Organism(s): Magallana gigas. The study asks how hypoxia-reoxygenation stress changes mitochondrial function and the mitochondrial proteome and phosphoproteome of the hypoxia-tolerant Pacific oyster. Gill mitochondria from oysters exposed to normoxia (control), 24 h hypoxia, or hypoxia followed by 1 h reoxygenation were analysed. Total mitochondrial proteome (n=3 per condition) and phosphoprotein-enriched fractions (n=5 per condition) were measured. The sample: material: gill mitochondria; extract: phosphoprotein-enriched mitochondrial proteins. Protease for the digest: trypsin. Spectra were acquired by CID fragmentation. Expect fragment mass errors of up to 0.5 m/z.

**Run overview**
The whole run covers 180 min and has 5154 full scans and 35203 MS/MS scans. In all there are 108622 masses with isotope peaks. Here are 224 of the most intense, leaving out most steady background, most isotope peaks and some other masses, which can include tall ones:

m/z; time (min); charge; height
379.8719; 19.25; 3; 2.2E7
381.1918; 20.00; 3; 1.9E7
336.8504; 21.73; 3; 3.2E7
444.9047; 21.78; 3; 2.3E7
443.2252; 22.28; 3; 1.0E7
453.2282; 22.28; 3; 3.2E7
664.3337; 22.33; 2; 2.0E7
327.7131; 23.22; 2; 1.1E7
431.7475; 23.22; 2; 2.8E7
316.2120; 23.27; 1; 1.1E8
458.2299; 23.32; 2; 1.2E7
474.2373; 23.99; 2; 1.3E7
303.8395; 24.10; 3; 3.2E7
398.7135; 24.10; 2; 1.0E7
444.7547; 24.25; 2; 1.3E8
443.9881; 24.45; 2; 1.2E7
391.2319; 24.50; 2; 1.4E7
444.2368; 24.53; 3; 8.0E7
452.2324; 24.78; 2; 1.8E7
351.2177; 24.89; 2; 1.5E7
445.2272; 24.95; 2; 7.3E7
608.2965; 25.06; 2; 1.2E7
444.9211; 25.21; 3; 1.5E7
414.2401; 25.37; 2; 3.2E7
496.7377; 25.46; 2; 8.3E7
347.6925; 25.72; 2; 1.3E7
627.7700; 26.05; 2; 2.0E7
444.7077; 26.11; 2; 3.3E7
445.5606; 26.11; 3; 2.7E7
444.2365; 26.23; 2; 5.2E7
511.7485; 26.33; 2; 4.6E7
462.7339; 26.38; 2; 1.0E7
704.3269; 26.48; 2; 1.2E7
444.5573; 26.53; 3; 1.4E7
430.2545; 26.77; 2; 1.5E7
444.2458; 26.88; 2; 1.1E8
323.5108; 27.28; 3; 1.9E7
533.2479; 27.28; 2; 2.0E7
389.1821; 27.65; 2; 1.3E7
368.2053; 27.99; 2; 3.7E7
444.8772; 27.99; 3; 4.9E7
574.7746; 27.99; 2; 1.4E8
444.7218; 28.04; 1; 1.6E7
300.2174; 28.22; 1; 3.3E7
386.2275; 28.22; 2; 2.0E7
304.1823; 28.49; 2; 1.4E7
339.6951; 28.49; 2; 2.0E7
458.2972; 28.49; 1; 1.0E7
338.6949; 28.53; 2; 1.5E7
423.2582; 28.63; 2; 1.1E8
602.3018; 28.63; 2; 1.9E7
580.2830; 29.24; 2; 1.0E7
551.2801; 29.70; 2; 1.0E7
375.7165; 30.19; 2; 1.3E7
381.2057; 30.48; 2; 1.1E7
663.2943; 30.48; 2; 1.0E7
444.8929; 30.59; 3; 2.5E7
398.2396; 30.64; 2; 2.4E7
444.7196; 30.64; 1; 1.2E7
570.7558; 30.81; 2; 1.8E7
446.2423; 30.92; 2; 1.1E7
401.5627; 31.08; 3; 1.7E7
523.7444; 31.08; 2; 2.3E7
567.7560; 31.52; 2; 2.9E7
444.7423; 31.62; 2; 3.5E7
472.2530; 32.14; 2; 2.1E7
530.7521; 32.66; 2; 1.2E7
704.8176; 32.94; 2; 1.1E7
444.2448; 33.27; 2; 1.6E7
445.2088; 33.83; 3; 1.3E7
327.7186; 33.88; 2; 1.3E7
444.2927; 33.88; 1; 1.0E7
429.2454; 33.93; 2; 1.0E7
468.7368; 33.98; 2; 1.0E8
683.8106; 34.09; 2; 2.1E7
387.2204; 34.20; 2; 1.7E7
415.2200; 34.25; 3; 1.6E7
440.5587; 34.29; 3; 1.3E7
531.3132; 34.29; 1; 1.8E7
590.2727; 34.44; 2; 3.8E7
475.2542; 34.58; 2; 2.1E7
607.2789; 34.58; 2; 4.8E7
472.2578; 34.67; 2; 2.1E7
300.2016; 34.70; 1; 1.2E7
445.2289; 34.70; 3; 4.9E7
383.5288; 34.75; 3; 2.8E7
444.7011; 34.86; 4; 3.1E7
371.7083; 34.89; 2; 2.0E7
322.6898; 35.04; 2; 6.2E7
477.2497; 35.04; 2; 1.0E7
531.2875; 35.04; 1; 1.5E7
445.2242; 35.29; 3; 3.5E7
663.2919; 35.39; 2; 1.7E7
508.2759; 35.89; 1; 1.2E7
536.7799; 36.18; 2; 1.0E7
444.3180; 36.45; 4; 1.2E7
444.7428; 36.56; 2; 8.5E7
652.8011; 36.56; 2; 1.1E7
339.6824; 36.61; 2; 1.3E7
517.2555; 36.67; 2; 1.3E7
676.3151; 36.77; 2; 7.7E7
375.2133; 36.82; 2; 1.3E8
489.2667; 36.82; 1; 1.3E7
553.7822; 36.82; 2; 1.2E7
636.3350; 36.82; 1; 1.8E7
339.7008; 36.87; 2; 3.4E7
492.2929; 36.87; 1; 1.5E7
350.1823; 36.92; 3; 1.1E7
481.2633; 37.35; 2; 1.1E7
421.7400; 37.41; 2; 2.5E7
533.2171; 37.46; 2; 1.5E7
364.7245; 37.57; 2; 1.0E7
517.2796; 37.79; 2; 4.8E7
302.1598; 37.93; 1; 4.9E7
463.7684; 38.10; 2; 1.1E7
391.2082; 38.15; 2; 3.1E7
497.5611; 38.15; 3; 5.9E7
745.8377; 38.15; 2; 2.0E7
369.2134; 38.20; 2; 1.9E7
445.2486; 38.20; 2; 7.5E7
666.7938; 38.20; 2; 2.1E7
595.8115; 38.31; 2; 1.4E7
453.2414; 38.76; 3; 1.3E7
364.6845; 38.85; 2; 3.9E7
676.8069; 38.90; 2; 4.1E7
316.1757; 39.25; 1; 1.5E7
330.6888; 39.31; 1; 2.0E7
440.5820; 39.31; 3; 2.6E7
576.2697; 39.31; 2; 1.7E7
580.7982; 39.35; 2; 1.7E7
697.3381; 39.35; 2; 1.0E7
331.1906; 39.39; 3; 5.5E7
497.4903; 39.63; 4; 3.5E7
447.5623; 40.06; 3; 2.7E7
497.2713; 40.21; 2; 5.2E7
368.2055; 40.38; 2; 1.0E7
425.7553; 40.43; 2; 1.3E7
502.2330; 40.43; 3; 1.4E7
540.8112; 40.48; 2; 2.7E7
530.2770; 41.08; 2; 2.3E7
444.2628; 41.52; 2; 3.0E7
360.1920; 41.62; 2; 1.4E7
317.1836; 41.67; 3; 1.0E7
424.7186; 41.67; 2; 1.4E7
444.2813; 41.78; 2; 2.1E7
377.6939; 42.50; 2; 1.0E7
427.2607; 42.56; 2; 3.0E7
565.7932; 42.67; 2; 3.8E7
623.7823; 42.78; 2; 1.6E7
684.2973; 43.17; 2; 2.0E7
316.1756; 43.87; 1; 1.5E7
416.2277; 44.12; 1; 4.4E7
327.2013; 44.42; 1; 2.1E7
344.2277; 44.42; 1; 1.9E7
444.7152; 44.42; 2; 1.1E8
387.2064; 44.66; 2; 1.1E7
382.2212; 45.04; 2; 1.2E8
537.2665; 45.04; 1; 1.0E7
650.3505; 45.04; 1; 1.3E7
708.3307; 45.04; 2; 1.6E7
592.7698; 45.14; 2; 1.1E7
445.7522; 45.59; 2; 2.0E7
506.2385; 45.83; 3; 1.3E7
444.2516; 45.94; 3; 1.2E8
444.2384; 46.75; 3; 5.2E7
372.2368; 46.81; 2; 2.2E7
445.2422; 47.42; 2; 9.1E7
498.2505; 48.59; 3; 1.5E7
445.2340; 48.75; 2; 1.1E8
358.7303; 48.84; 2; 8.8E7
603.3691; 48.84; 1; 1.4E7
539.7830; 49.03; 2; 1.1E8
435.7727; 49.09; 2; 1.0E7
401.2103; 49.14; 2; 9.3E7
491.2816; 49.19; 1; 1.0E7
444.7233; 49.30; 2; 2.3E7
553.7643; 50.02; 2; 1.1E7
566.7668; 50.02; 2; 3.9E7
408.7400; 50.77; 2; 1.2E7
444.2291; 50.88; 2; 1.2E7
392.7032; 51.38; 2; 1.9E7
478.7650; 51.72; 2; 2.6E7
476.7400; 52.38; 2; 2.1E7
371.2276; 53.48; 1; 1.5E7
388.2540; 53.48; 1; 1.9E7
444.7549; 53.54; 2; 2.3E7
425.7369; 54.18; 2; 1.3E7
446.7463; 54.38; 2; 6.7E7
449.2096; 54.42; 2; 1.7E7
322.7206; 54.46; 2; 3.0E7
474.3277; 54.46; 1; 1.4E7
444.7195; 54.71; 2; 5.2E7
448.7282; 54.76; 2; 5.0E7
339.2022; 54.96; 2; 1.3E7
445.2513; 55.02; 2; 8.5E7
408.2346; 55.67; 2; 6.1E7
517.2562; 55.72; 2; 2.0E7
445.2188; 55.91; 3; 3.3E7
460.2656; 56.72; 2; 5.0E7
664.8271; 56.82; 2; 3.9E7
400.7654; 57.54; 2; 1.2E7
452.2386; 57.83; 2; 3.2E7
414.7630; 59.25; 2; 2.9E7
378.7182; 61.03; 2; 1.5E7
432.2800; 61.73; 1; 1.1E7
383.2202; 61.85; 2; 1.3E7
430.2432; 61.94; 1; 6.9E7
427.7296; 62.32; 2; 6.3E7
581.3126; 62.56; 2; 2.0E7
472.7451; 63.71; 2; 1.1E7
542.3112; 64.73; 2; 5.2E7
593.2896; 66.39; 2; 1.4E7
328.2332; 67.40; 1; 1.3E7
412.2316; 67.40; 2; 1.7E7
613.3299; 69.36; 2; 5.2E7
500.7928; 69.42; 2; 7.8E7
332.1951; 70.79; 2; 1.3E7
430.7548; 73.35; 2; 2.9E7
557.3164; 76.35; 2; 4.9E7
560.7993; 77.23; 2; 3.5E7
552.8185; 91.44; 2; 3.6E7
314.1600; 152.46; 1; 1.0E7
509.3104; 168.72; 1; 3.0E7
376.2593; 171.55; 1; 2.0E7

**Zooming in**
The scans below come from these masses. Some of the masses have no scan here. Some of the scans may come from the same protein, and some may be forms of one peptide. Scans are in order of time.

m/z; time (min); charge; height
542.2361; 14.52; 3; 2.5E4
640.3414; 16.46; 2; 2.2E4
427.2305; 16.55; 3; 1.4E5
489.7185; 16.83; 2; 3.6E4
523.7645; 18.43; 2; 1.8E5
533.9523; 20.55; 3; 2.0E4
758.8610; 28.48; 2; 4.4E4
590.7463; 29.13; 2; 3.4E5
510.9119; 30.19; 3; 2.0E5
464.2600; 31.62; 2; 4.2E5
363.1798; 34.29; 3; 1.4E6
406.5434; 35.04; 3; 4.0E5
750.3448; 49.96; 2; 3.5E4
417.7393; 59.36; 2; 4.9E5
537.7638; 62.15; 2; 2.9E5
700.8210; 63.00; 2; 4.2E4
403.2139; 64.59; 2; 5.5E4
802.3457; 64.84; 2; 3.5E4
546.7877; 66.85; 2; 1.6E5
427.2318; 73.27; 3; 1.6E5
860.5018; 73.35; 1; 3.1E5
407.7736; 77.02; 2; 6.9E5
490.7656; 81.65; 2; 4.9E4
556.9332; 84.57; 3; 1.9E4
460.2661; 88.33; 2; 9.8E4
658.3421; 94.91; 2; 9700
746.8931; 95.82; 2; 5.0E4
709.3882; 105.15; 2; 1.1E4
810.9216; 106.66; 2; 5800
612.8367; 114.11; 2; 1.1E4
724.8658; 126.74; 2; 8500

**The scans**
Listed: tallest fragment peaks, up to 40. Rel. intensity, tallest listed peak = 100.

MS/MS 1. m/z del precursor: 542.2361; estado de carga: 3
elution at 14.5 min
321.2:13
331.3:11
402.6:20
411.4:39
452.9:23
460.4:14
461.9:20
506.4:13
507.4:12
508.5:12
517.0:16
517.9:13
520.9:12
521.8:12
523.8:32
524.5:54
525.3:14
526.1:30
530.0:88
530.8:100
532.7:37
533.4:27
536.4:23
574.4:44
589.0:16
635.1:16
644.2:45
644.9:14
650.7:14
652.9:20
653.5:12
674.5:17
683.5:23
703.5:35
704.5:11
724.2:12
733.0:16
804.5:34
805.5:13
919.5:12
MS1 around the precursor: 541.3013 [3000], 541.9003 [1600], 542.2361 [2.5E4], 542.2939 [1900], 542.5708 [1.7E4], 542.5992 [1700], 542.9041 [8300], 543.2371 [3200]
Best hit: C(cam)C(cam)QKEDTENEALK
Posterior probability: 99%
Competing matches: -
Peak identities:
- y3, 331.3
- y5, 574.4
- y6, 703.5
- y7, 804.5
- y8, 919.5
- y10^2, 589.0
- y11^2, 652.9
- y12^2, 733.0
- b2, 321.2
- b6^2, 411.4
- b7^2, 461.9
- b11^2, 683.5
- b7-18^2, 452.9
- b11-18^2, 674.5
- y4 or y8^2, 460.4
- p-18^3, 536.4
- y6 13C, 704.5
- y7 13C, 805.5

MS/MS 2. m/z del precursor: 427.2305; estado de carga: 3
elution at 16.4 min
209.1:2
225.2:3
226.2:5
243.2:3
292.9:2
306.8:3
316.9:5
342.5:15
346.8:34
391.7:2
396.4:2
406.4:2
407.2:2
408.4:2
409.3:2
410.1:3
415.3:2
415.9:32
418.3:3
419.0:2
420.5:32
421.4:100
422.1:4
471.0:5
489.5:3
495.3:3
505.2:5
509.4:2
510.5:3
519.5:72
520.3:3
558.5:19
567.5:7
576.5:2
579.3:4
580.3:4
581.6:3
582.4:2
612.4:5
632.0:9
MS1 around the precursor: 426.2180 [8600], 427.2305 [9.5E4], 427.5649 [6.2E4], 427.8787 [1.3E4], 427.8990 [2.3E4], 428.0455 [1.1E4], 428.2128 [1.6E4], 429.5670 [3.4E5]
Best hit: QNPTGVAPRPDK
Posterior probability: 99%
Competing matches: -
Peak identities:
- y5, 612.4
- y6^2, 342.5
- y7^2, 391.7
- y8^2, 420.5
- y10^2, 519.5
- y10^3, 346.8
- y11^2, 576.5
- b2, 243.2
- b11-18^2, 558.5
- p-18^3, 421.4

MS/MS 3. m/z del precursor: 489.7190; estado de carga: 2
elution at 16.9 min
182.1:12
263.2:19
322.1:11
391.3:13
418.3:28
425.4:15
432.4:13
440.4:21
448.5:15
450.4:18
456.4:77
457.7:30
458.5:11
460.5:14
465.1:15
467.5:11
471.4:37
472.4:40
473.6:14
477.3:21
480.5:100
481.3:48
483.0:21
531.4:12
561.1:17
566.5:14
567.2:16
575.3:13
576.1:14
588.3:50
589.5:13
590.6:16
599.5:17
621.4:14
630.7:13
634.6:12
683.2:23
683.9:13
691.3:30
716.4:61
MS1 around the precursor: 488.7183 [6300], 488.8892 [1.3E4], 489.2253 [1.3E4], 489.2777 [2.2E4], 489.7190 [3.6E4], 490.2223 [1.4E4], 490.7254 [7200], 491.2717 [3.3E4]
Best hit: DM(ox)QGLNER
Posterior probability: 98%
Competing matches: -
Peak identities:
- y3, 418.3
- y4, 531.4
- y5, 588.3
- y6, 716.4
- y7^2, 432.4
- b2, 263.2
- b3, 391.3
- b5, 561.1
- p-18^2, 480.5

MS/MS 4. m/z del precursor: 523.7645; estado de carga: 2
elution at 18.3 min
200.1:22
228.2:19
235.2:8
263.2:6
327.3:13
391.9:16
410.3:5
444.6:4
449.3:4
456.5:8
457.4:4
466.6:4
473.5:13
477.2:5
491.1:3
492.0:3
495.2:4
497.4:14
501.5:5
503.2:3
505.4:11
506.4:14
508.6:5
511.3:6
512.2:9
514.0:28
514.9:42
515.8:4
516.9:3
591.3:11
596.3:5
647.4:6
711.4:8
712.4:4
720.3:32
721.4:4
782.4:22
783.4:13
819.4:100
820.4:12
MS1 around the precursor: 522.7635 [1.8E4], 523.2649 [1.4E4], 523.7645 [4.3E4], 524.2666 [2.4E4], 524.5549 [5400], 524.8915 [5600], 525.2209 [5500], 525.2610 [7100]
Best hit: NIVENSSGAR
Posterior probability: 99%
Competing matches: -
Peak identities:
- y5, 477.2
- y6, 591.3
- y7, 720.3
- y8, 819.4
- y8^2, 410.3
- b2, 228.2
- b3, 327.3
- a2, 200.1
- p-18^2, 514.9
- y7 13C, 721.4
- y8 13C, 820.4

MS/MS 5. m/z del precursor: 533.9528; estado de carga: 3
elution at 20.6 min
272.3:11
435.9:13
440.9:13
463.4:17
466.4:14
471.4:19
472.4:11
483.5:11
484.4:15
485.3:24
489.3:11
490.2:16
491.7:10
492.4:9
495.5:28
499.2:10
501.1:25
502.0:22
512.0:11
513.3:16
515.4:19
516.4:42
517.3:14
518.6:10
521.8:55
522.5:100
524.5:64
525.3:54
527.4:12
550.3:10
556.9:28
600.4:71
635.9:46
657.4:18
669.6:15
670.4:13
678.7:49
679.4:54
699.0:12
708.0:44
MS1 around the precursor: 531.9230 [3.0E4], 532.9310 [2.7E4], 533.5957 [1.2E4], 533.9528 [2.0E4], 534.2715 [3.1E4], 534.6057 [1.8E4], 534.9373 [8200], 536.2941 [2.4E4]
Best hit: NLKEQQTTGPVASAR
Posterior probability: 60%
Competing matches: none of these, probability 40%
Peak identities:
- y6, 600.4
- y7, 657.4
- b9^2, 501.1

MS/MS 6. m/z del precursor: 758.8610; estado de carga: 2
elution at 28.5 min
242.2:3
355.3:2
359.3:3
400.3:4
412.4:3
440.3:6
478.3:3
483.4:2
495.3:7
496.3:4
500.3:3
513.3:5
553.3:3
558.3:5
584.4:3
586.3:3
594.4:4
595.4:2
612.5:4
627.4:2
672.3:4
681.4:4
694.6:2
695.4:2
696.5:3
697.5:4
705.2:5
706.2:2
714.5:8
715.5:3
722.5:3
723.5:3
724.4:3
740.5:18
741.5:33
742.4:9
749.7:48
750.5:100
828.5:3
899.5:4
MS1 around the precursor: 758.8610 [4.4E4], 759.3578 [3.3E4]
Best hit: QC(cam)NSQAFQIHQR
Posterior probability: 90%
Competing matches: -
Peak identities:
- y3, 440.3
- y4, 553.3
- y5, 681.4
- y6, 828.5
- y7, 899.5
- b6-17, 672.3
- p-18^2, 749.7

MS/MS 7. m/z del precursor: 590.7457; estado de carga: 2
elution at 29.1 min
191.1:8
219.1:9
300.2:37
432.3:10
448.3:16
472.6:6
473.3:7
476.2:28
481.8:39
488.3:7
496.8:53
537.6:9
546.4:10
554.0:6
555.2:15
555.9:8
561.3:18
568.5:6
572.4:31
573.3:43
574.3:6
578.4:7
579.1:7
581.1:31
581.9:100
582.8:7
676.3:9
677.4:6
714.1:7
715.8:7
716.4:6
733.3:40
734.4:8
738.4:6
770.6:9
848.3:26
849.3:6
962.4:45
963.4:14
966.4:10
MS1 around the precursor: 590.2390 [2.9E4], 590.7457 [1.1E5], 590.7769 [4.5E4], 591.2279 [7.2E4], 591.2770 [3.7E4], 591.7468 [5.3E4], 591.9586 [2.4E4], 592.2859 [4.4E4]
Best hit: AFNDGDEDAAR
Posterior probability: 99%
Competing matches: -
Peak identities:
- y4, 432.3
- y5, 561.3
- y6, 676.3
- y7, 733.3
- y8, 848.3
- y9, 962.4
- y9^2, 481.8
- y10^2, 555.2
- b2, 219.1
- b4, 448.3
- y3-17, 300.2
- y7-17, 716.4
- y10-18^2, 546.4
- b5-17, 488.3
- a2, 191.1
- p-18^2, 581.9
- y7 13C, 734.4
- y8 13C, 849.3
- y9 13C, 963.4

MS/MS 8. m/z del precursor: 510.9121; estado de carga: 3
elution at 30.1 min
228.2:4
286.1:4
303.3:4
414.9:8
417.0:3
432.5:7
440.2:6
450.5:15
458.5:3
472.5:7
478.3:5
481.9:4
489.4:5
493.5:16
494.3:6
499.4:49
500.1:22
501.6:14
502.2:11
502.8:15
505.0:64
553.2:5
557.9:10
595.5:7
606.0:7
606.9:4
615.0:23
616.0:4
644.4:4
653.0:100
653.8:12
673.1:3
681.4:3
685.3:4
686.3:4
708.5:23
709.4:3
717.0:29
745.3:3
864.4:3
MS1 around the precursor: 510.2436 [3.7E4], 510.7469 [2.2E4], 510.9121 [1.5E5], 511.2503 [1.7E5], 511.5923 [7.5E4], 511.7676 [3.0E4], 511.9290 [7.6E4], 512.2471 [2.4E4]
Relative to scan 6, this peptide measures about 14.01 Da heavier. The peaks in common include that scan's y3, y4 and y5.
Best hit: QC(pam)NSQAFQIHQR
Posterior probability: 75%
Competing matches: none of these, probability 25%
Peak identities:
- y3, 440.2
- y4, 553.2
- y5, 681.4
- y6^2, 414.9
- y7^2, 450.5
- y9^2, 557.9
- b6-18, 685.3
- y10^2 or b10^2, 615.0
- p-18^3, 505.0

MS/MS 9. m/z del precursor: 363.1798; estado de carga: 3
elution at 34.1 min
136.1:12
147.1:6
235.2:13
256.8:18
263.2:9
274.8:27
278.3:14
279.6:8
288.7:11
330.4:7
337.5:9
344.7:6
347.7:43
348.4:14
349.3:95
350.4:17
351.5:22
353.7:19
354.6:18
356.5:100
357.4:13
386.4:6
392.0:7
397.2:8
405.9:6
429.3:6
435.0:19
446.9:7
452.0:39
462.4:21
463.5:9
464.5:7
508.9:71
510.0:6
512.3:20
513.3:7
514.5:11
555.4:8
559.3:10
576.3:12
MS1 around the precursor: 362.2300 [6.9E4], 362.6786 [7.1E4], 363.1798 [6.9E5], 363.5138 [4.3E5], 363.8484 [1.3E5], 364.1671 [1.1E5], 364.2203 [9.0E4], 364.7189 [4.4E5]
Best hit: ANKDFYAMK
Posterior probability: 99%
Competing matches: -
Peak identities:
- y1, 147.1
- y2, 278.3
- y3, 349.3
- y4, 512.3
- y4^2, 256.8
- y5^2, 330.4
- y7^2, 452.0
- y8^2, 508.9
- b4, 429.3
- b5, 576.3
- b5^2, 288.7
- b7^2, 405.9
- b8-18^2, 462.4
- imm. Y, 136.1
- y3 13C, 350.4
- y4 13C, 513.3

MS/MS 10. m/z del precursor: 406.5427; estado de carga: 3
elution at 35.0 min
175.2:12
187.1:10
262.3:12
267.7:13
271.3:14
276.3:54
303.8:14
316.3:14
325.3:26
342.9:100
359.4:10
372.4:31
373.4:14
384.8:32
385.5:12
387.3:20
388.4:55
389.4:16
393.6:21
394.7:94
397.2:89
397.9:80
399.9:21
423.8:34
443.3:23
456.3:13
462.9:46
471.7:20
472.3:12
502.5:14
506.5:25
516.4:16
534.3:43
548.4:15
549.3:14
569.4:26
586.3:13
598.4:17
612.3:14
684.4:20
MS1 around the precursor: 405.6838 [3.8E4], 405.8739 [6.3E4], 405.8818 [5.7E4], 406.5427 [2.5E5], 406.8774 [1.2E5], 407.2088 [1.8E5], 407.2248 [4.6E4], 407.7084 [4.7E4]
Best hit: LRADLDEETR
Posterior probability: 95%
Competing matches: -
Peak identities:
- y1, 175.2
- y2, 276.3
- y4, 534.3
- y4^2, 267.7
- y5^2, 325.3
- b4, 456.3
- b5, 569.4
- b6, 684.4
- b6^2, 342.9
- b8^2, 471.7
- b8-18^2, 462.9

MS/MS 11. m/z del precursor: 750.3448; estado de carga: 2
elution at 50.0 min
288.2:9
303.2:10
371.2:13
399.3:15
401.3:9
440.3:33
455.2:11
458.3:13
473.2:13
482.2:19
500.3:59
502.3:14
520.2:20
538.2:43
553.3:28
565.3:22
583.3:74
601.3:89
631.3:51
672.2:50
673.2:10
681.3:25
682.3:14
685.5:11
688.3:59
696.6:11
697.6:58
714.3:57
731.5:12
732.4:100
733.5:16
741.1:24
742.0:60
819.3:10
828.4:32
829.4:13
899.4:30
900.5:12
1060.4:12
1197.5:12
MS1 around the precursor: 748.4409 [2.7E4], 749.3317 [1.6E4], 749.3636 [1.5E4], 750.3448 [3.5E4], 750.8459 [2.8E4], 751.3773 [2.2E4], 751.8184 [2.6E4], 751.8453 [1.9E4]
Against scan 6, this peptide measures about 17.03 Da lighter. Shared peaks include scan 6's y3, y4, y5, y6 and y7.
Best hit: (pyro)-QC(cam)NSQAFQIHQR
Posterior probability: 99%
Competing matches: -
Peak identities:
- y2, 303.2
- y3, 440.3
- y4, 553.3
- y5, 681.3
- y6, 828.4
- y7, 899.4
- b4, 473.2
- b5, 601.3
- b6, 672.2
- b7, 819.3
- b9, 1060.4
- b10, 1197.5
- b4-18, 455.2
- b5-18, 583.3
- b6 13C, 673.2
- y5 13C, 682.3
- y6 13C, 829.4
- y7 13C, 900.5

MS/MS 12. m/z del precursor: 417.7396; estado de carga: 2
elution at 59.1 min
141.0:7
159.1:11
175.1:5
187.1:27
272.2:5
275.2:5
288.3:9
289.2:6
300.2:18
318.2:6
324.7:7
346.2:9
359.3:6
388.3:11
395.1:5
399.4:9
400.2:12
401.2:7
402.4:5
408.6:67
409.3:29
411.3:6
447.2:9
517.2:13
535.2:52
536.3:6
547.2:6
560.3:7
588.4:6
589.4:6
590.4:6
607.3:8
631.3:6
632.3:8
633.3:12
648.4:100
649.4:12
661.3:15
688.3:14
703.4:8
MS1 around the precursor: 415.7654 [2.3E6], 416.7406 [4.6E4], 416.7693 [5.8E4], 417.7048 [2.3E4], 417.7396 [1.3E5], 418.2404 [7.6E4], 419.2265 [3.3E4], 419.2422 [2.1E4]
Best hit: GELFLQK
Posterior probability: 75%
Competing matches: none of these, probability 25%
Peak identities:
- y2, 275.2
- y3, 388.3
- y4, 535.2
- y5, 648.4
- y5^2, 324.7
- b2, 187.1
- b3, 300.2
- b4, 447.2
- b5, 560.3
- b6, 688.3
- y5-17, 631.3
- a2, 159.1
- a3, 272.2
- p-18^2, 408.6
- y4 13C, 536.3
- y5 13C, 649.4

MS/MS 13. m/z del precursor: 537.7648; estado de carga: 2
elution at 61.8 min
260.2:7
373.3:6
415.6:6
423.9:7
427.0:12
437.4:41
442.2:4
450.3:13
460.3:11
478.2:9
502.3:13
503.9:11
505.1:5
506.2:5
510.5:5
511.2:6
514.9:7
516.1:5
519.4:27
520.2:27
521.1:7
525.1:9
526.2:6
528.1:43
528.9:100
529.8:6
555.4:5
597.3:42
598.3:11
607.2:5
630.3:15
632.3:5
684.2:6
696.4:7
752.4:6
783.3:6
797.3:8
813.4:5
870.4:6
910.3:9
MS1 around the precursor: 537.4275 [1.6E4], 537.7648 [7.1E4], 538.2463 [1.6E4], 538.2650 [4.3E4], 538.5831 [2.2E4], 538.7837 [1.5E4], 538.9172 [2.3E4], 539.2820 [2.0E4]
Best hit: FGSSVFSTSR
Posterior probability: 99%
Competing matches: -
Peak identities:
- y4, 450.3
- y5, 597.3
- y6, 696.4
- y7, 783.3
- y8, 870.4
- b5, 478.2
- b8, 813.4
- y9-17, 910.3
- b5-18, 460.3
- b6-18, 607.2
- p-18^2, 528.9
- y5 13C, 598.3

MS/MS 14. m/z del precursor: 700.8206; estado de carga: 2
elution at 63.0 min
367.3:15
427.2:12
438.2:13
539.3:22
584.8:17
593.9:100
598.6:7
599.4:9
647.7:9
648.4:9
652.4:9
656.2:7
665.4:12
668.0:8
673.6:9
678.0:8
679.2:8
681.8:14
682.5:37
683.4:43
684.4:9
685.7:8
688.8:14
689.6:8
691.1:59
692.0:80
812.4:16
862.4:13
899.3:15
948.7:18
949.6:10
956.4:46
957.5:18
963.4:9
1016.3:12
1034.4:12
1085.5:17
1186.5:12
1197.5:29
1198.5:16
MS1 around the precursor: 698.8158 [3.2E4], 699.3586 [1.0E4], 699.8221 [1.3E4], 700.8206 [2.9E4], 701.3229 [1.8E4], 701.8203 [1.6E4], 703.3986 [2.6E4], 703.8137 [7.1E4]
Best hit: DVTEGSC(cam)ITAYGK
Posterior probability: 99%
Competing matches: -
Peak identities:
- y3, 367.3
- y4, 438.2
- y5, 539.3
- y6, 652.4
- y7, 812.4
- y8, 899.3
- y9, 956.4
- y10, 1085.5
- y11, 1186.5
- y11^2, 593.9
- b8, 862.4
- b9, 963.4
- b10, 1034.4
- b11, 1197.5
- b4-18, 427.2
- p-18^2, 692.0
- y9 13C, 957.5
- b11 13C, 1198.5

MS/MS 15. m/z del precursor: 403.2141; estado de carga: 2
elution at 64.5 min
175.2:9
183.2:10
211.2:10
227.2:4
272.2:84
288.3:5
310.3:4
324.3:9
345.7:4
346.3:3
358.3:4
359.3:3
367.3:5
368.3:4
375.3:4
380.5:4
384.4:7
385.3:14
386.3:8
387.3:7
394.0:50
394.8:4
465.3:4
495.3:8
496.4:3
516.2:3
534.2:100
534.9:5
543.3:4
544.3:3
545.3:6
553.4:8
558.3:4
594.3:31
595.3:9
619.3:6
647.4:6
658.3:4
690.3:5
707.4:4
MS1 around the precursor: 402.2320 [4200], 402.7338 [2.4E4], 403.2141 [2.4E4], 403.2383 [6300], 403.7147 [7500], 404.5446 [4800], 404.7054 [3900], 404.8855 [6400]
Best hit: TGIFDPR
Posterior probability: 98%
Competing matches: -
Peak identities:
- y1, 175.2
- y4, 534.2
- y5, 647.4
- y5^2, 324.3
- y2 or b3, 272.2
- p-18^2, 394.0

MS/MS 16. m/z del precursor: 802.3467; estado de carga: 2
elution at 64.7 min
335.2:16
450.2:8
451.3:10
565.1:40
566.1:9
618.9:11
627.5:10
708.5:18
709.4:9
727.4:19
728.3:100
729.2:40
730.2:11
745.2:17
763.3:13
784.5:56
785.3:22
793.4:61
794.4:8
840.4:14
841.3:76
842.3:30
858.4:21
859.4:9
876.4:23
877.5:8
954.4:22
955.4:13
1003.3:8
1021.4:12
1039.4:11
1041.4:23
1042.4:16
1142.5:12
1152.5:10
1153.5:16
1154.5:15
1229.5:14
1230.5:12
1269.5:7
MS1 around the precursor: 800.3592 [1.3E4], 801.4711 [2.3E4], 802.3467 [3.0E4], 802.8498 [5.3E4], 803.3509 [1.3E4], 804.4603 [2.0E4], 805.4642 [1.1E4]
Best hit: TSGESTSLLYDDC(cam)R
Posterior probability: 99%
Competing matches: -
Peak identities:
- y2, 335.2
- y3, 450.2
- y4, 565.1
- y5, 728.3
- y6, 841.3
- y7, 954.4
- y8, 1041.4
- y9, 1142.5
- y10, 1229.5
- y12^2, 708.5
- b8, 763.3
- b9, 876.4
- b10, 1039.4
- b12, 1269.5
- b9-18, 858.4
- b10-18, 1021.4
- p-18^2, 793.4
- y4 13C, 566.1
- y5 13C, 729.2
- y6 13C, 842.3
- b9-18 13C, 859.4
- b9 13C, 877.5
- y7 13C, 955.4
- y8 13C, 1042.4
- y10 13C, 1230.5

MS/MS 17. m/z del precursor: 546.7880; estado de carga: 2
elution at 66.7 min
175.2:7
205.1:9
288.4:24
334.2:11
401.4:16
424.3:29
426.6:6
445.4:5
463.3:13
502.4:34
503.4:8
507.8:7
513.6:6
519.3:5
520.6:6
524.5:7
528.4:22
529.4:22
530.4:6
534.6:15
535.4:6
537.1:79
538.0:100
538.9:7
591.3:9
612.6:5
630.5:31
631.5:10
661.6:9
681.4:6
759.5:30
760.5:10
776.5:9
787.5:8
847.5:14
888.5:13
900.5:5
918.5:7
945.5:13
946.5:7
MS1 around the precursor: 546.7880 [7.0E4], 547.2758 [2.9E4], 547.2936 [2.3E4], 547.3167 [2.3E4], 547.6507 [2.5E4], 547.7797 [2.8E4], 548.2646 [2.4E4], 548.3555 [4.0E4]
Best hit: FGEEQTILR
Posterior probability: 99%
Competing matches: -
Peak identities:
- y1, 175.2
- y2, 288.4
- y3, 401.4
- y4, 502.4
- y5, 630.5
- y6, 759.5
- y7, 888.5
- y8, 945.5
- b2, 205.1
- b3, 334.2
- b4, 463.3
- b5, 591.3
- b8, 918.5
- b7-18, 787.5
- b8-18, 900.5
- p-18^2, 538.0
- y4 13C, 503.4
- y5 13C, 631.5
- y6 13C, 760.5
- y8 13C, 946.5

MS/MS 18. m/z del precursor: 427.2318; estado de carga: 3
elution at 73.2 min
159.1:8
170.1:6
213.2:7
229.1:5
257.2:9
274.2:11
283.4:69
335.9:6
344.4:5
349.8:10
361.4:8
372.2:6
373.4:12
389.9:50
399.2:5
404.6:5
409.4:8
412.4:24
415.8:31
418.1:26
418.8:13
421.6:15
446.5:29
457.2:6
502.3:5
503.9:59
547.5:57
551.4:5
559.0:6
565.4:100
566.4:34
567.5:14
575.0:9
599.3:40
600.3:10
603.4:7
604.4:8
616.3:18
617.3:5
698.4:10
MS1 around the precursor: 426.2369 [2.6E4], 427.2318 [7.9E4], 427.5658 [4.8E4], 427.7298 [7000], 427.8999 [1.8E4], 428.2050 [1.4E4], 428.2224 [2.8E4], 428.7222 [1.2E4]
Best hit: WSDLGGVPHLAK
Posterior probability: 99%
Competing matches: -
Peak identities:
- y5, 565.4
- y5^2, 283.4
- y8^2, 389.9
- y9^2, 446.5
- y10^2, 503.9
- y11^2, 547.5
- b2, 274.2
- b4, 502.3
- b6, 616.3
- p-18^3, 421.6
- y5 13C, 566.4
- b6 13C, 617.3

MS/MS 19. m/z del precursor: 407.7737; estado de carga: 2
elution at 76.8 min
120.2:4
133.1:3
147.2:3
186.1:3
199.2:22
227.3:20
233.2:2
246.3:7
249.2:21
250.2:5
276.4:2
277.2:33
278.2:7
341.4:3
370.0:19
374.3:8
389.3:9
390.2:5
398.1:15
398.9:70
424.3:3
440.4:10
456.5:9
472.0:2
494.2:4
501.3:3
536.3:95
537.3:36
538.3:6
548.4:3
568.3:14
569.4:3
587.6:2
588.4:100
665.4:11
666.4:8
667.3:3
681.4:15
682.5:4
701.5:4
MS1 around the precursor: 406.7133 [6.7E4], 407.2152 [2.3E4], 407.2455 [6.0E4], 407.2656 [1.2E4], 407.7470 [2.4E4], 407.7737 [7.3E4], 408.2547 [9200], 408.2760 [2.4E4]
Best hit: ILVDKVK
Posterior probability: 75%
Competing matches: none of these, probability 25%
Peak identities:
- y1, 147.2
- y2, 246.3
- y3, 374.3
- y5, 588.4
- y6, 701.5
- b2, 227.3
- b5, 569.4
- a2, 199.2
- p-18^2, 398.9

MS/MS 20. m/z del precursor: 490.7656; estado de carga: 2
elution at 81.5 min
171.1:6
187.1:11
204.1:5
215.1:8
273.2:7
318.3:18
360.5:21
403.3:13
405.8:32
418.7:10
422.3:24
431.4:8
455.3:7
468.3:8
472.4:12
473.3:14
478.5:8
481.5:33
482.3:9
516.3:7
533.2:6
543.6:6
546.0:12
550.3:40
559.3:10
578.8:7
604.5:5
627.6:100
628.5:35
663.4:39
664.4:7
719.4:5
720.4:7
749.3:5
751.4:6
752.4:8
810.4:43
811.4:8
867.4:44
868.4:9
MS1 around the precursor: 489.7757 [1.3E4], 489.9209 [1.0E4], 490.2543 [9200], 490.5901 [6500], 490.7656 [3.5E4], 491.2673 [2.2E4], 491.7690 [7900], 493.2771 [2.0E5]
Best hit: IGFLQSMGK
Posterior probability: 99%
Competing matches: -
Peak identities:
- y2, 204.1
- y4, 422.3
- y5, 550.3
- y6, 663.4
- y7, 810.4
- y7^2, 405.8
- y8, 867.4
- b2, 171.1
- b3, 318.3
- b4, 431.4
- b5, 559.3
- y2-17, 187.1
- y5-17, 533.2
- a7, 749.3
- p-18^2, 481.5
- y6 13C, 664.4
- y7 13C, 811.4
- y8 13C, 868.4

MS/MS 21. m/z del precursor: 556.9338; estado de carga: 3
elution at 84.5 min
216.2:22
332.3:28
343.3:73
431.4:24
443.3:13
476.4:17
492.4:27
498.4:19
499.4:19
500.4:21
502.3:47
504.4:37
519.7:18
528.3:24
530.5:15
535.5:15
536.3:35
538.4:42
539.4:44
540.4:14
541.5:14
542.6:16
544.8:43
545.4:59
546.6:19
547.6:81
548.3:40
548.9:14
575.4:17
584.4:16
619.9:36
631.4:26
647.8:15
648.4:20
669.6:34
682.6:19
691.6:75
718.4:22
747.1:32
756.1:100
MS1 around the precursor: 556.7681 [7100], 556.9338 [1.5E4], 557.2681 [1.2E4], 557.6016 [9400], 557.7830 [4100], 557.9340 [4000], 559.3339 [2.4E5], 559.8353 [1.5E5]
Best hit: GTESWKDFSEAVGQK
Posterior probability: 99%
Competing matches: -
Peak identities:
- y3, 332.3
- y4, 431.4
- y4^2, 216.2
- y5, 502.3
- y6, 631.4
- y7, 718.4
- y11^2, 647.8
- y12^2, 691.6
- y13^2, 756.1
- y13^3, 504.4
- y14^3, 538.4
- b8^2, 476.4
- b9^2, 519.7
- b10^2, 584.4
- b11^2, 619.9
- b12^2, 669.6
- y12-18^2, 682.6
- b10-18^2, 575.4

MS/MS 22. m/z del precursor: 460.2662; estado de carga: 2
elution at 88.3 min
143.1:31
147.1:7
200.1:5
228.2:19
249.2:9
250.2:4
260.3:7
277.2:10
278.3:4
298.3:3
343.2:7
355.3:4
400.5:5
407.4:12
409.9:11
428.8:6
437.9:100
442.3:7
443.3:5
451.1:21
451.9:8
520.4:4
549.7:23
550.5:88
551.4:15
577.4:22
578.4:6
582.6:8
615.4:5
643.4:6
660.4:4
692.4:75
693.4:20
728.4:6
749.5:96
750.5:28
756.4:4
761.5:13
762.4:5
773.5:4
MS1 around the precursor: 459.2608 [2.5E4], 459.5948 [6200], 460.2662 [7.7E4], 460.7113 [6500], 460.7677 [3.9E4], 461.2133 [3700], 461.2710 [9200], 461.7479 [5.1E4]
Best hit: EVNGIFIK
Posterior probability: 90%
Competing matches: -
Peak identities:
- y1, 147.1
- y2, 260.3
- y3, 407.4
- y4, 520.4
- y5, 577.4
- b3, 343.2
- b6, 660.4
- b6-17, 643.4
- b7-17, 756.4
- p-18^2, 451.1
- y5 13C, 578.4

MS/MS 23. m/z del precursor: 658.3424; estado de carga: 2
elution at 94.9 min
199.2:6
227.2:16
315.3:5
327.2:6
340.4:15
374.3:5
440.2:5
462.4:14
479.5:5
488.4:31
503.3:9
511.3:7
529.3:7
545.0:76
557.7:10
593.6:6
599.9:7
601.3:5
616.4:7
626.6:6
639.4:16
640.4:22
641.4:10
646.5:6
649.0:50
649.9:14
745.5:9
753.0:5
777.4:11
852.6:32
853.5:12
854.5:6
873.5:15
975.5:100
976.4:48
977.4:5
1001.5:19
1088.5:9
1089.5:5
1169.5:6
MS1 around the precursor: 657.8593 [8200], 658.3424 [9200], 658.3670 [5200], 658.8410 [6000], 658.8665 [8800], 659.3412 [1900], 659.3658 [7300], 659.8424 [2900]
Best hit: NSLQQELENLK
Posterior probability: 90%
Competing matches: -
Peak identities:
- y3, 374.3
- y4, 503.3
- y5, 616.4
- y6, 745.5
- y7, 873.5
- y8, 1001.5
- y9^2, 557.7
- y10^2, 601.3
- b3, 315.3
- b10, 1169.5
- p-18^2, 649.0

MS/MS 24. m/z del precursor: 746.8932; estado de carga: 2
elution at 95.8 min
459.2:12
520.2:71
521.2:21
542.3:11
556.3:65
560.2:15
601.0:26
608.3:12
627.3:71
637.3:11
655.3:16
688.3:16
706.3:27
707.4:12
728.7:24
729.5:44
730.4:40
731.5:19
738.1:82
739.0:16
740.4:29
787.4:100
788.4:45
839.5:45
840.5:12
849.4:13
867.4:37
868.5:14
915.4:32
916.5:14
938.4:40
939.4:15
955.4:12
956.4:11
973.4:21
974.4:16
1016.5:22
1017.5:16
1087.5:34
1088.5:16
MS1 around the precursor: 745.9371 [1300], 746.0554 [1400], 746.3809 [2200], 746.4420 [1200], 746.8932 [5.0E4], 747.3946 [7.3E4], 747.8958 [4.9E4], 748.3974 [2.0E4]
Best hit: EYIATQGPLPFTR
Posterior probability: 99%
Competing matches: -
Peak identities:
- y4, 520.2
- y6, 730.4
- y7, 787.4
- y8, 915.4
- y9, 1016.5
- y10, 1087.5
- y11^2, 601.0
- b6, 706.3
- b9, 973.4
- b4-18, 459.2
- b5-18, 560.2
- b6-18, 688.3
- b9-18, 955.4
- p-18^2, 738.1
- y4 13C, 521.2
- b6 13C, 707.4
- y6 13C, 731.5
- y7 13C, 788.4
- y8 13C, 916.5
- b9 13C, 974.4
- y9 13C, 1017.5
- y10 13C, 1088.5

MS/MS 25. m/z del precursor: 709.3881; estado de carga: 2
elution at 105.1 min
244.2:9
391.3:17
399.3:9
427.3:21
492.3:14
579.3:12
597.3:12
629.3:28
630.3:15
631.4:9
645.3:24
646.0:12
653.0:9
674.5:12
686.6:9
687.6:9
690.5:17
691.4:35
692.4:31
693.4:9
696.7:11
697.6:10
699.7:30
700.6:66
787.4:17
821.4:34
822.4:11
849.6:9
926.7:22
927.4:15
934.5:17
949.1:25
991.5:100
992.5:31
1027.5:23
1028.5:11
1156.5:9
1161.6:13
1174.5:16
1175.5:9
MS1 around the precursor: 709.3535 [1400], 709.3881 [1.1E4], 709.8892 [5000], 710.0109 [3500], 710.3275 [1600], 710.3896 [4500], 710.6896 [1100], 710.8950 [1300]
Best hit: GAQGIGIESLTFPK
Posterior probability: 99%
Competing matches: -
Peak identities:
- y2, 244.2
- y3, 391.3
- y4, 492.3
- y7, 821.4
- y8, 934.5
- y9, 991.5
- y11, 1161.6
- y12^2, 645.3
- b5, 427.3
- b7, 597.3
- b11, 1027.5
- b12, 1174.5
- b7-18, 579.3
- b12-18, 1156.5
- a5, 399.3
- p-18^2, 700.6
- y7 13C, 822.4
- y9 13C, 992.5
- b11 13C, 1028.5
- b12 13C, 1175.5

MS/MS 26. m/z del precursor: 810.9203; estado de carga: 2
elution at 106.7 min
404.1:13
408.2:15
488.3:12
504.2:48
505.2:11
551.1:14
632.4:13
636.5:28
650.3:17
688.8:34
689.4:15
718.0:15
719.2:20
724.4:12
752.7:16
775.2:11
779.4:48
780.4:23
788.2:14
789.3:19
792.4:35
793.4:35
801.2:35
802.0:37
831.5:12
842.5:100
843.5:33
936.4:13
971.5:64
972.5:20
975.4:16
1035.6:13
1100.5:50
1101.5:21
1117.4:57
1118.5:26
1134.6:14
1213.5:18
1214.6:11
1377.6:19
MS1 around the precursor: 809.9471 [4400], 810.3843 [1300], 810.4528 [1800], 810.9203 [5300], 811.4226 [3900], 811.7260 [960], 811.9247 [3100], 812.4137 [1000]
Best hit: LMYLEEPLQPYPK
Posterior probability: 99%
Competing matches: -
Peak identities:
- y4, 504.2
- y5, 632.4
- y7, 842.5
- y8, 971.5
- y9, 1100.5
- y10, 1213.5
- y11^2, 688.8
- b3, 408.2
- b5, 650.3
- b6, 779.4
- b9, 1117.4
- b11, 1377.6
- p-18^2, 802.0
- y4 13C, 505.2
- b6 13C, 780.4
- y7 13C, 843.5
- y8 13C, 972.5
- y9 13C, 1101.5
- b9 13C, 1118.5

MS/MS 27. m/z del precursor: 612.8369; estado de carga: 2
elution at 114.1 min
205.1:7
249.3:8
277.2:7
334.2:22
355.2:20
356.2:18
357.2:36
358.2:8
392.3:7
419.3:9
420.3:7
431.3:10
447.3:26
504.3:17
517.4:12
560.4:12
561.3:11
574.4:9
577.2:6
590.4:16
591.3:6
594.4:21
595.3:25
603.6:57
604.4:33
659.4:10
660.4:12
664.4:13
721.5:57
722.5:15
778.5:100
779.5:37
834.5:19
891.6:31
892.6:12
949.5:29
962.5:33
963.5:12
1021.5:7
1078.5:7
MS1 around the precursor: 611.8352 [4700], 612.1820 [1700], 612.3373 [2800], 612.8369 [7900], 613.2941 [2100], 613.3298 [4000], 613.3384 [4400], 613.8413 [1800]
Best hit: FGELGGFSVLAK
Posterior probability: 99%
Competing matches: -
Peak identities:
- y5, 517.4
- y6, 664.4
- y7, 721.5
- y8, 778.5
- y9, 891.6
- b2, 205.1
- b3, 334.2
- b4, 447.3
- b5, 504.3
- b6, 561.3
- b11, 1078.5
- a4, 419.3
- p-18^2, 603.6
- y7 13C, 722.5
- y8 13C, 779.5
- y9 13C, 892.6

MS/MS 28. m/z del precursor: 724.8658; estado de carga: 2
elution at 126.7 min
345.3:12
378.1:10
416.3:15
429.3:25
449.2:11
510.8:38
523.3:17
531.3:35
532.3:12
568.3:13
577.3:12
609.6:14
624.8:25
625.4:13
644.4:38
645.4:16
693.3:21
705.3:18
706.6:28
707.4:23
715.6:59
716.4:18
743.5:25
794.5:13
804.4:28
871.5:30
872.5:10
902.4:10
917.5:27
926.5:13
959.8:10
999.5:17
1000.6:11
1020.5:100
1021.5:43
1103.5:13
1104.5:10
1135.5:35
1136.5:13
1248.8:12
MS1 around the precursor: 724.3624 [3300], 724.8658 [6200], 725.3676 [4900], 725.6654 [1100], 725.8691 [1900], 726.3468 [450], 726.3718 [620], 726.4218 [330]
Best hit: SLLDPETGLFNDK
Posterior probability: 95%
Competing matches: -
Peak identities:
- y4, 523.3
- y6, 693.3
- y7, 794.5
- y9, 1020.5
- y9^2, 510.8
- y10, 1135.5
- y10^2, 568.3
- y11^2, 624.8
- b4, 429.3
- b9, 926.5
- p-18^2, 715.6
- y9 13C, 1021.5
- y10 13C, 1136.5

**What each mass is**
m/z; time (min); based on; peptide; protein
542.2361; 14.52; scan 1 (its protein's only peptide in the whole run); C(cam)C(cam)QKEDTENEALK; 15 kDa selenoprotein (A0A8W8HSY3) (rests on one peptide)
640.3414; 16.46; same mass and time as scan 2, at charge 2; QNPTGVAPRPDK; WSC domain-containing protein (A0A8W8NJY1)
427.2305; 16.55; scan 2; QNPTGVAPRPDK; WSC domain-containing protein (A0A8W8NJY1)
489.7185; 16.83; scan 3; DM(ox)QGLNER; Non-neuronal cytoplasmic intermediate filament protein (K1PBC0)
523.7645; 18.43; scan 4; NIVENSSGAR; Non-neuronal cytoplasmic intermediate filament protein (K1PBC0)
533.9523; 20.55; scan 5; NLKEQQTTGPVASAR (uncertain); Protein kinase domain-containing protein (A0A8W8J4P3), if the peptide is right
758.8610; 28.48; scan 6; QC(cam)NSQAFQIHQR; Carbohydrate kinase domain-containing protein (K1RM86)
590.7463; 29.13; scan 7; AFNDGDEDAAR; Gamma-soluble NSF attachment protein (A0A8W8JUG2)
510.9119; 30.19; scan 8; QC(pam)NSQAFQIHQR (uncertain); Carbohydrate kinase domain-containing protein (K1RM86), if the peptide is right
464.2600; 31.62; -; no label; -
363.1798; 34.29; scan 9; ANKDFYAMK; cAMP-dependent protein kinase (A0A8W8JS02)
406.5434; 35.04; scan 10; LRADLDEETR; Non-neuronal cytoplasmic intermediate filament protein (K1PBC0)
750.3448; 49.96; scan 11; (pyro)-QC(cam)NSQAFQIHQR; Carbohydrate kinase domain-containing protein (K1RM86)
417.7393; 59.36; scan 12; GELFLQK (uncertain); -
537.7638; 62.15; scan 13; FGSSVFSTSR; Uncharacterized protein (K1PX79)
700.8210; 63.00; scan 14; DVTEGSC(cam)ITAYGK; Putative asparaginyl-tRNA synthetase, mitochondrial (K1QJZ0)
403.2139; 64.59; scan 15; TGIFDPR; Bullous pemphigoid antigen 1, isoforms 1/2/3/4 (K1PNP9)
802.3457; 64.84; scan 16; TSGESTSLLYDDC(cam)R; WSC domain-containing protein (A0A8W8NJY1)
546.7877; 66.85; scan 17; FGEEQTILR; Uncharacterized protein (A0A8W8JAK6)
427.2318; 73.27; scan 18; WSDLGGVPHLAK; FAD-binding PCMH-type domain-containing protein (A0A8W8LPV0)
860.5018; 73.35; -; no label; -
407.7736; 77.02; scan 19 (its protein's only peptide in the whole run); ILVDKVK (uncertain); methionine synthase (K1P5E0), if the peptide is right (rests on one peptide)
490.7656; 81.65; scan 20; IGFLQSMGK; Uncharacterized protein (A0A8W8JAK6)
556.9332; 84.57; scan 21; GTESWKDFSEAVGQK; FAD-binding PCMH-type domain-containing protein (A0A8W8LPV0)
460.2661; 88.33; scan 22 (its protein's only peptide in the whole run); EVNGIFIK; PDZ domain-containing protein (A0A8W8KSH7) (rests on one peptide)
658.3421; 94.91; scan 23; NSLQQELENLK; Ribosome-binding protein 1 (A0A8W8IDF1)
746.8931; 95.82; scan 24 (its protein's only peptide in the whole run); EYIATQGPLPFTR; Protein-tyrosine-phosphatase (A0A8W8J3A0) (rests on one peptide)
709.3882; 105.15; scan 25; GAQGIGIESLTFPK; Bullous pemphigoid antigen 1, isoforms 1/2/3/4 (K1PNP9)
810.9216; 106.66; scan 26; LMYLEEPLQPYPK; Arf-GAP with dual PH domain-containing protein 1 (A0A8W8IG83)
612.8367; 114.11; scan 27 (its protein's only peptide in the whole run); FGELGGFSVLAK; Nucleotide exchange factor SIL1 (A0A8W8IMW2) (rests on one peptide)
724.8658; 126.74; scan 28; SLLDPETGLFNDK; Bullous pemphigoid antigen 1, isoforms 1/2/3/4 (K1PNP9)

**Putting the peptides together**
- Scans 2 and 16: 2 peptides of WSC domain-containing protein (A0A8W8NJY1, Magallana gigas). These scans cover residues 188-201 and 552-563 of its 755 residues.
- Scans 3, 4 and 10: 3 peptides of Non-neuronal cytoplasmic intermediate filament protein (CGI_10010873, K1PBC0, Magallana gigas). These scans cover residues 76-83, 221-230 and 428-437 of its 618 residues.
- Scans 15, 25 and 28: 3 peptides of Bullous pemphigoid antigen 1, isoforms 1/2/3/4 (CGI_10005879, K1PNP9, Magallana gigas). These scans cover residues 1405-1411, 1596-1608 and 2549-2562 of its 10247 residues.
- Scans 17 and 20: 2 peptides of Uncharacterized protein (A0A8W8JAK6, Magallana gigas). These scans cover residues 220-228 and 307-315 of its 532 residues.
- Scans 18 and 21: 2 peptides of FAD-binding PCMH-type domain-containing protein (A0A8W8LPV0, Magallana gigas). These scans cover residues 557-583 of its 635 residues.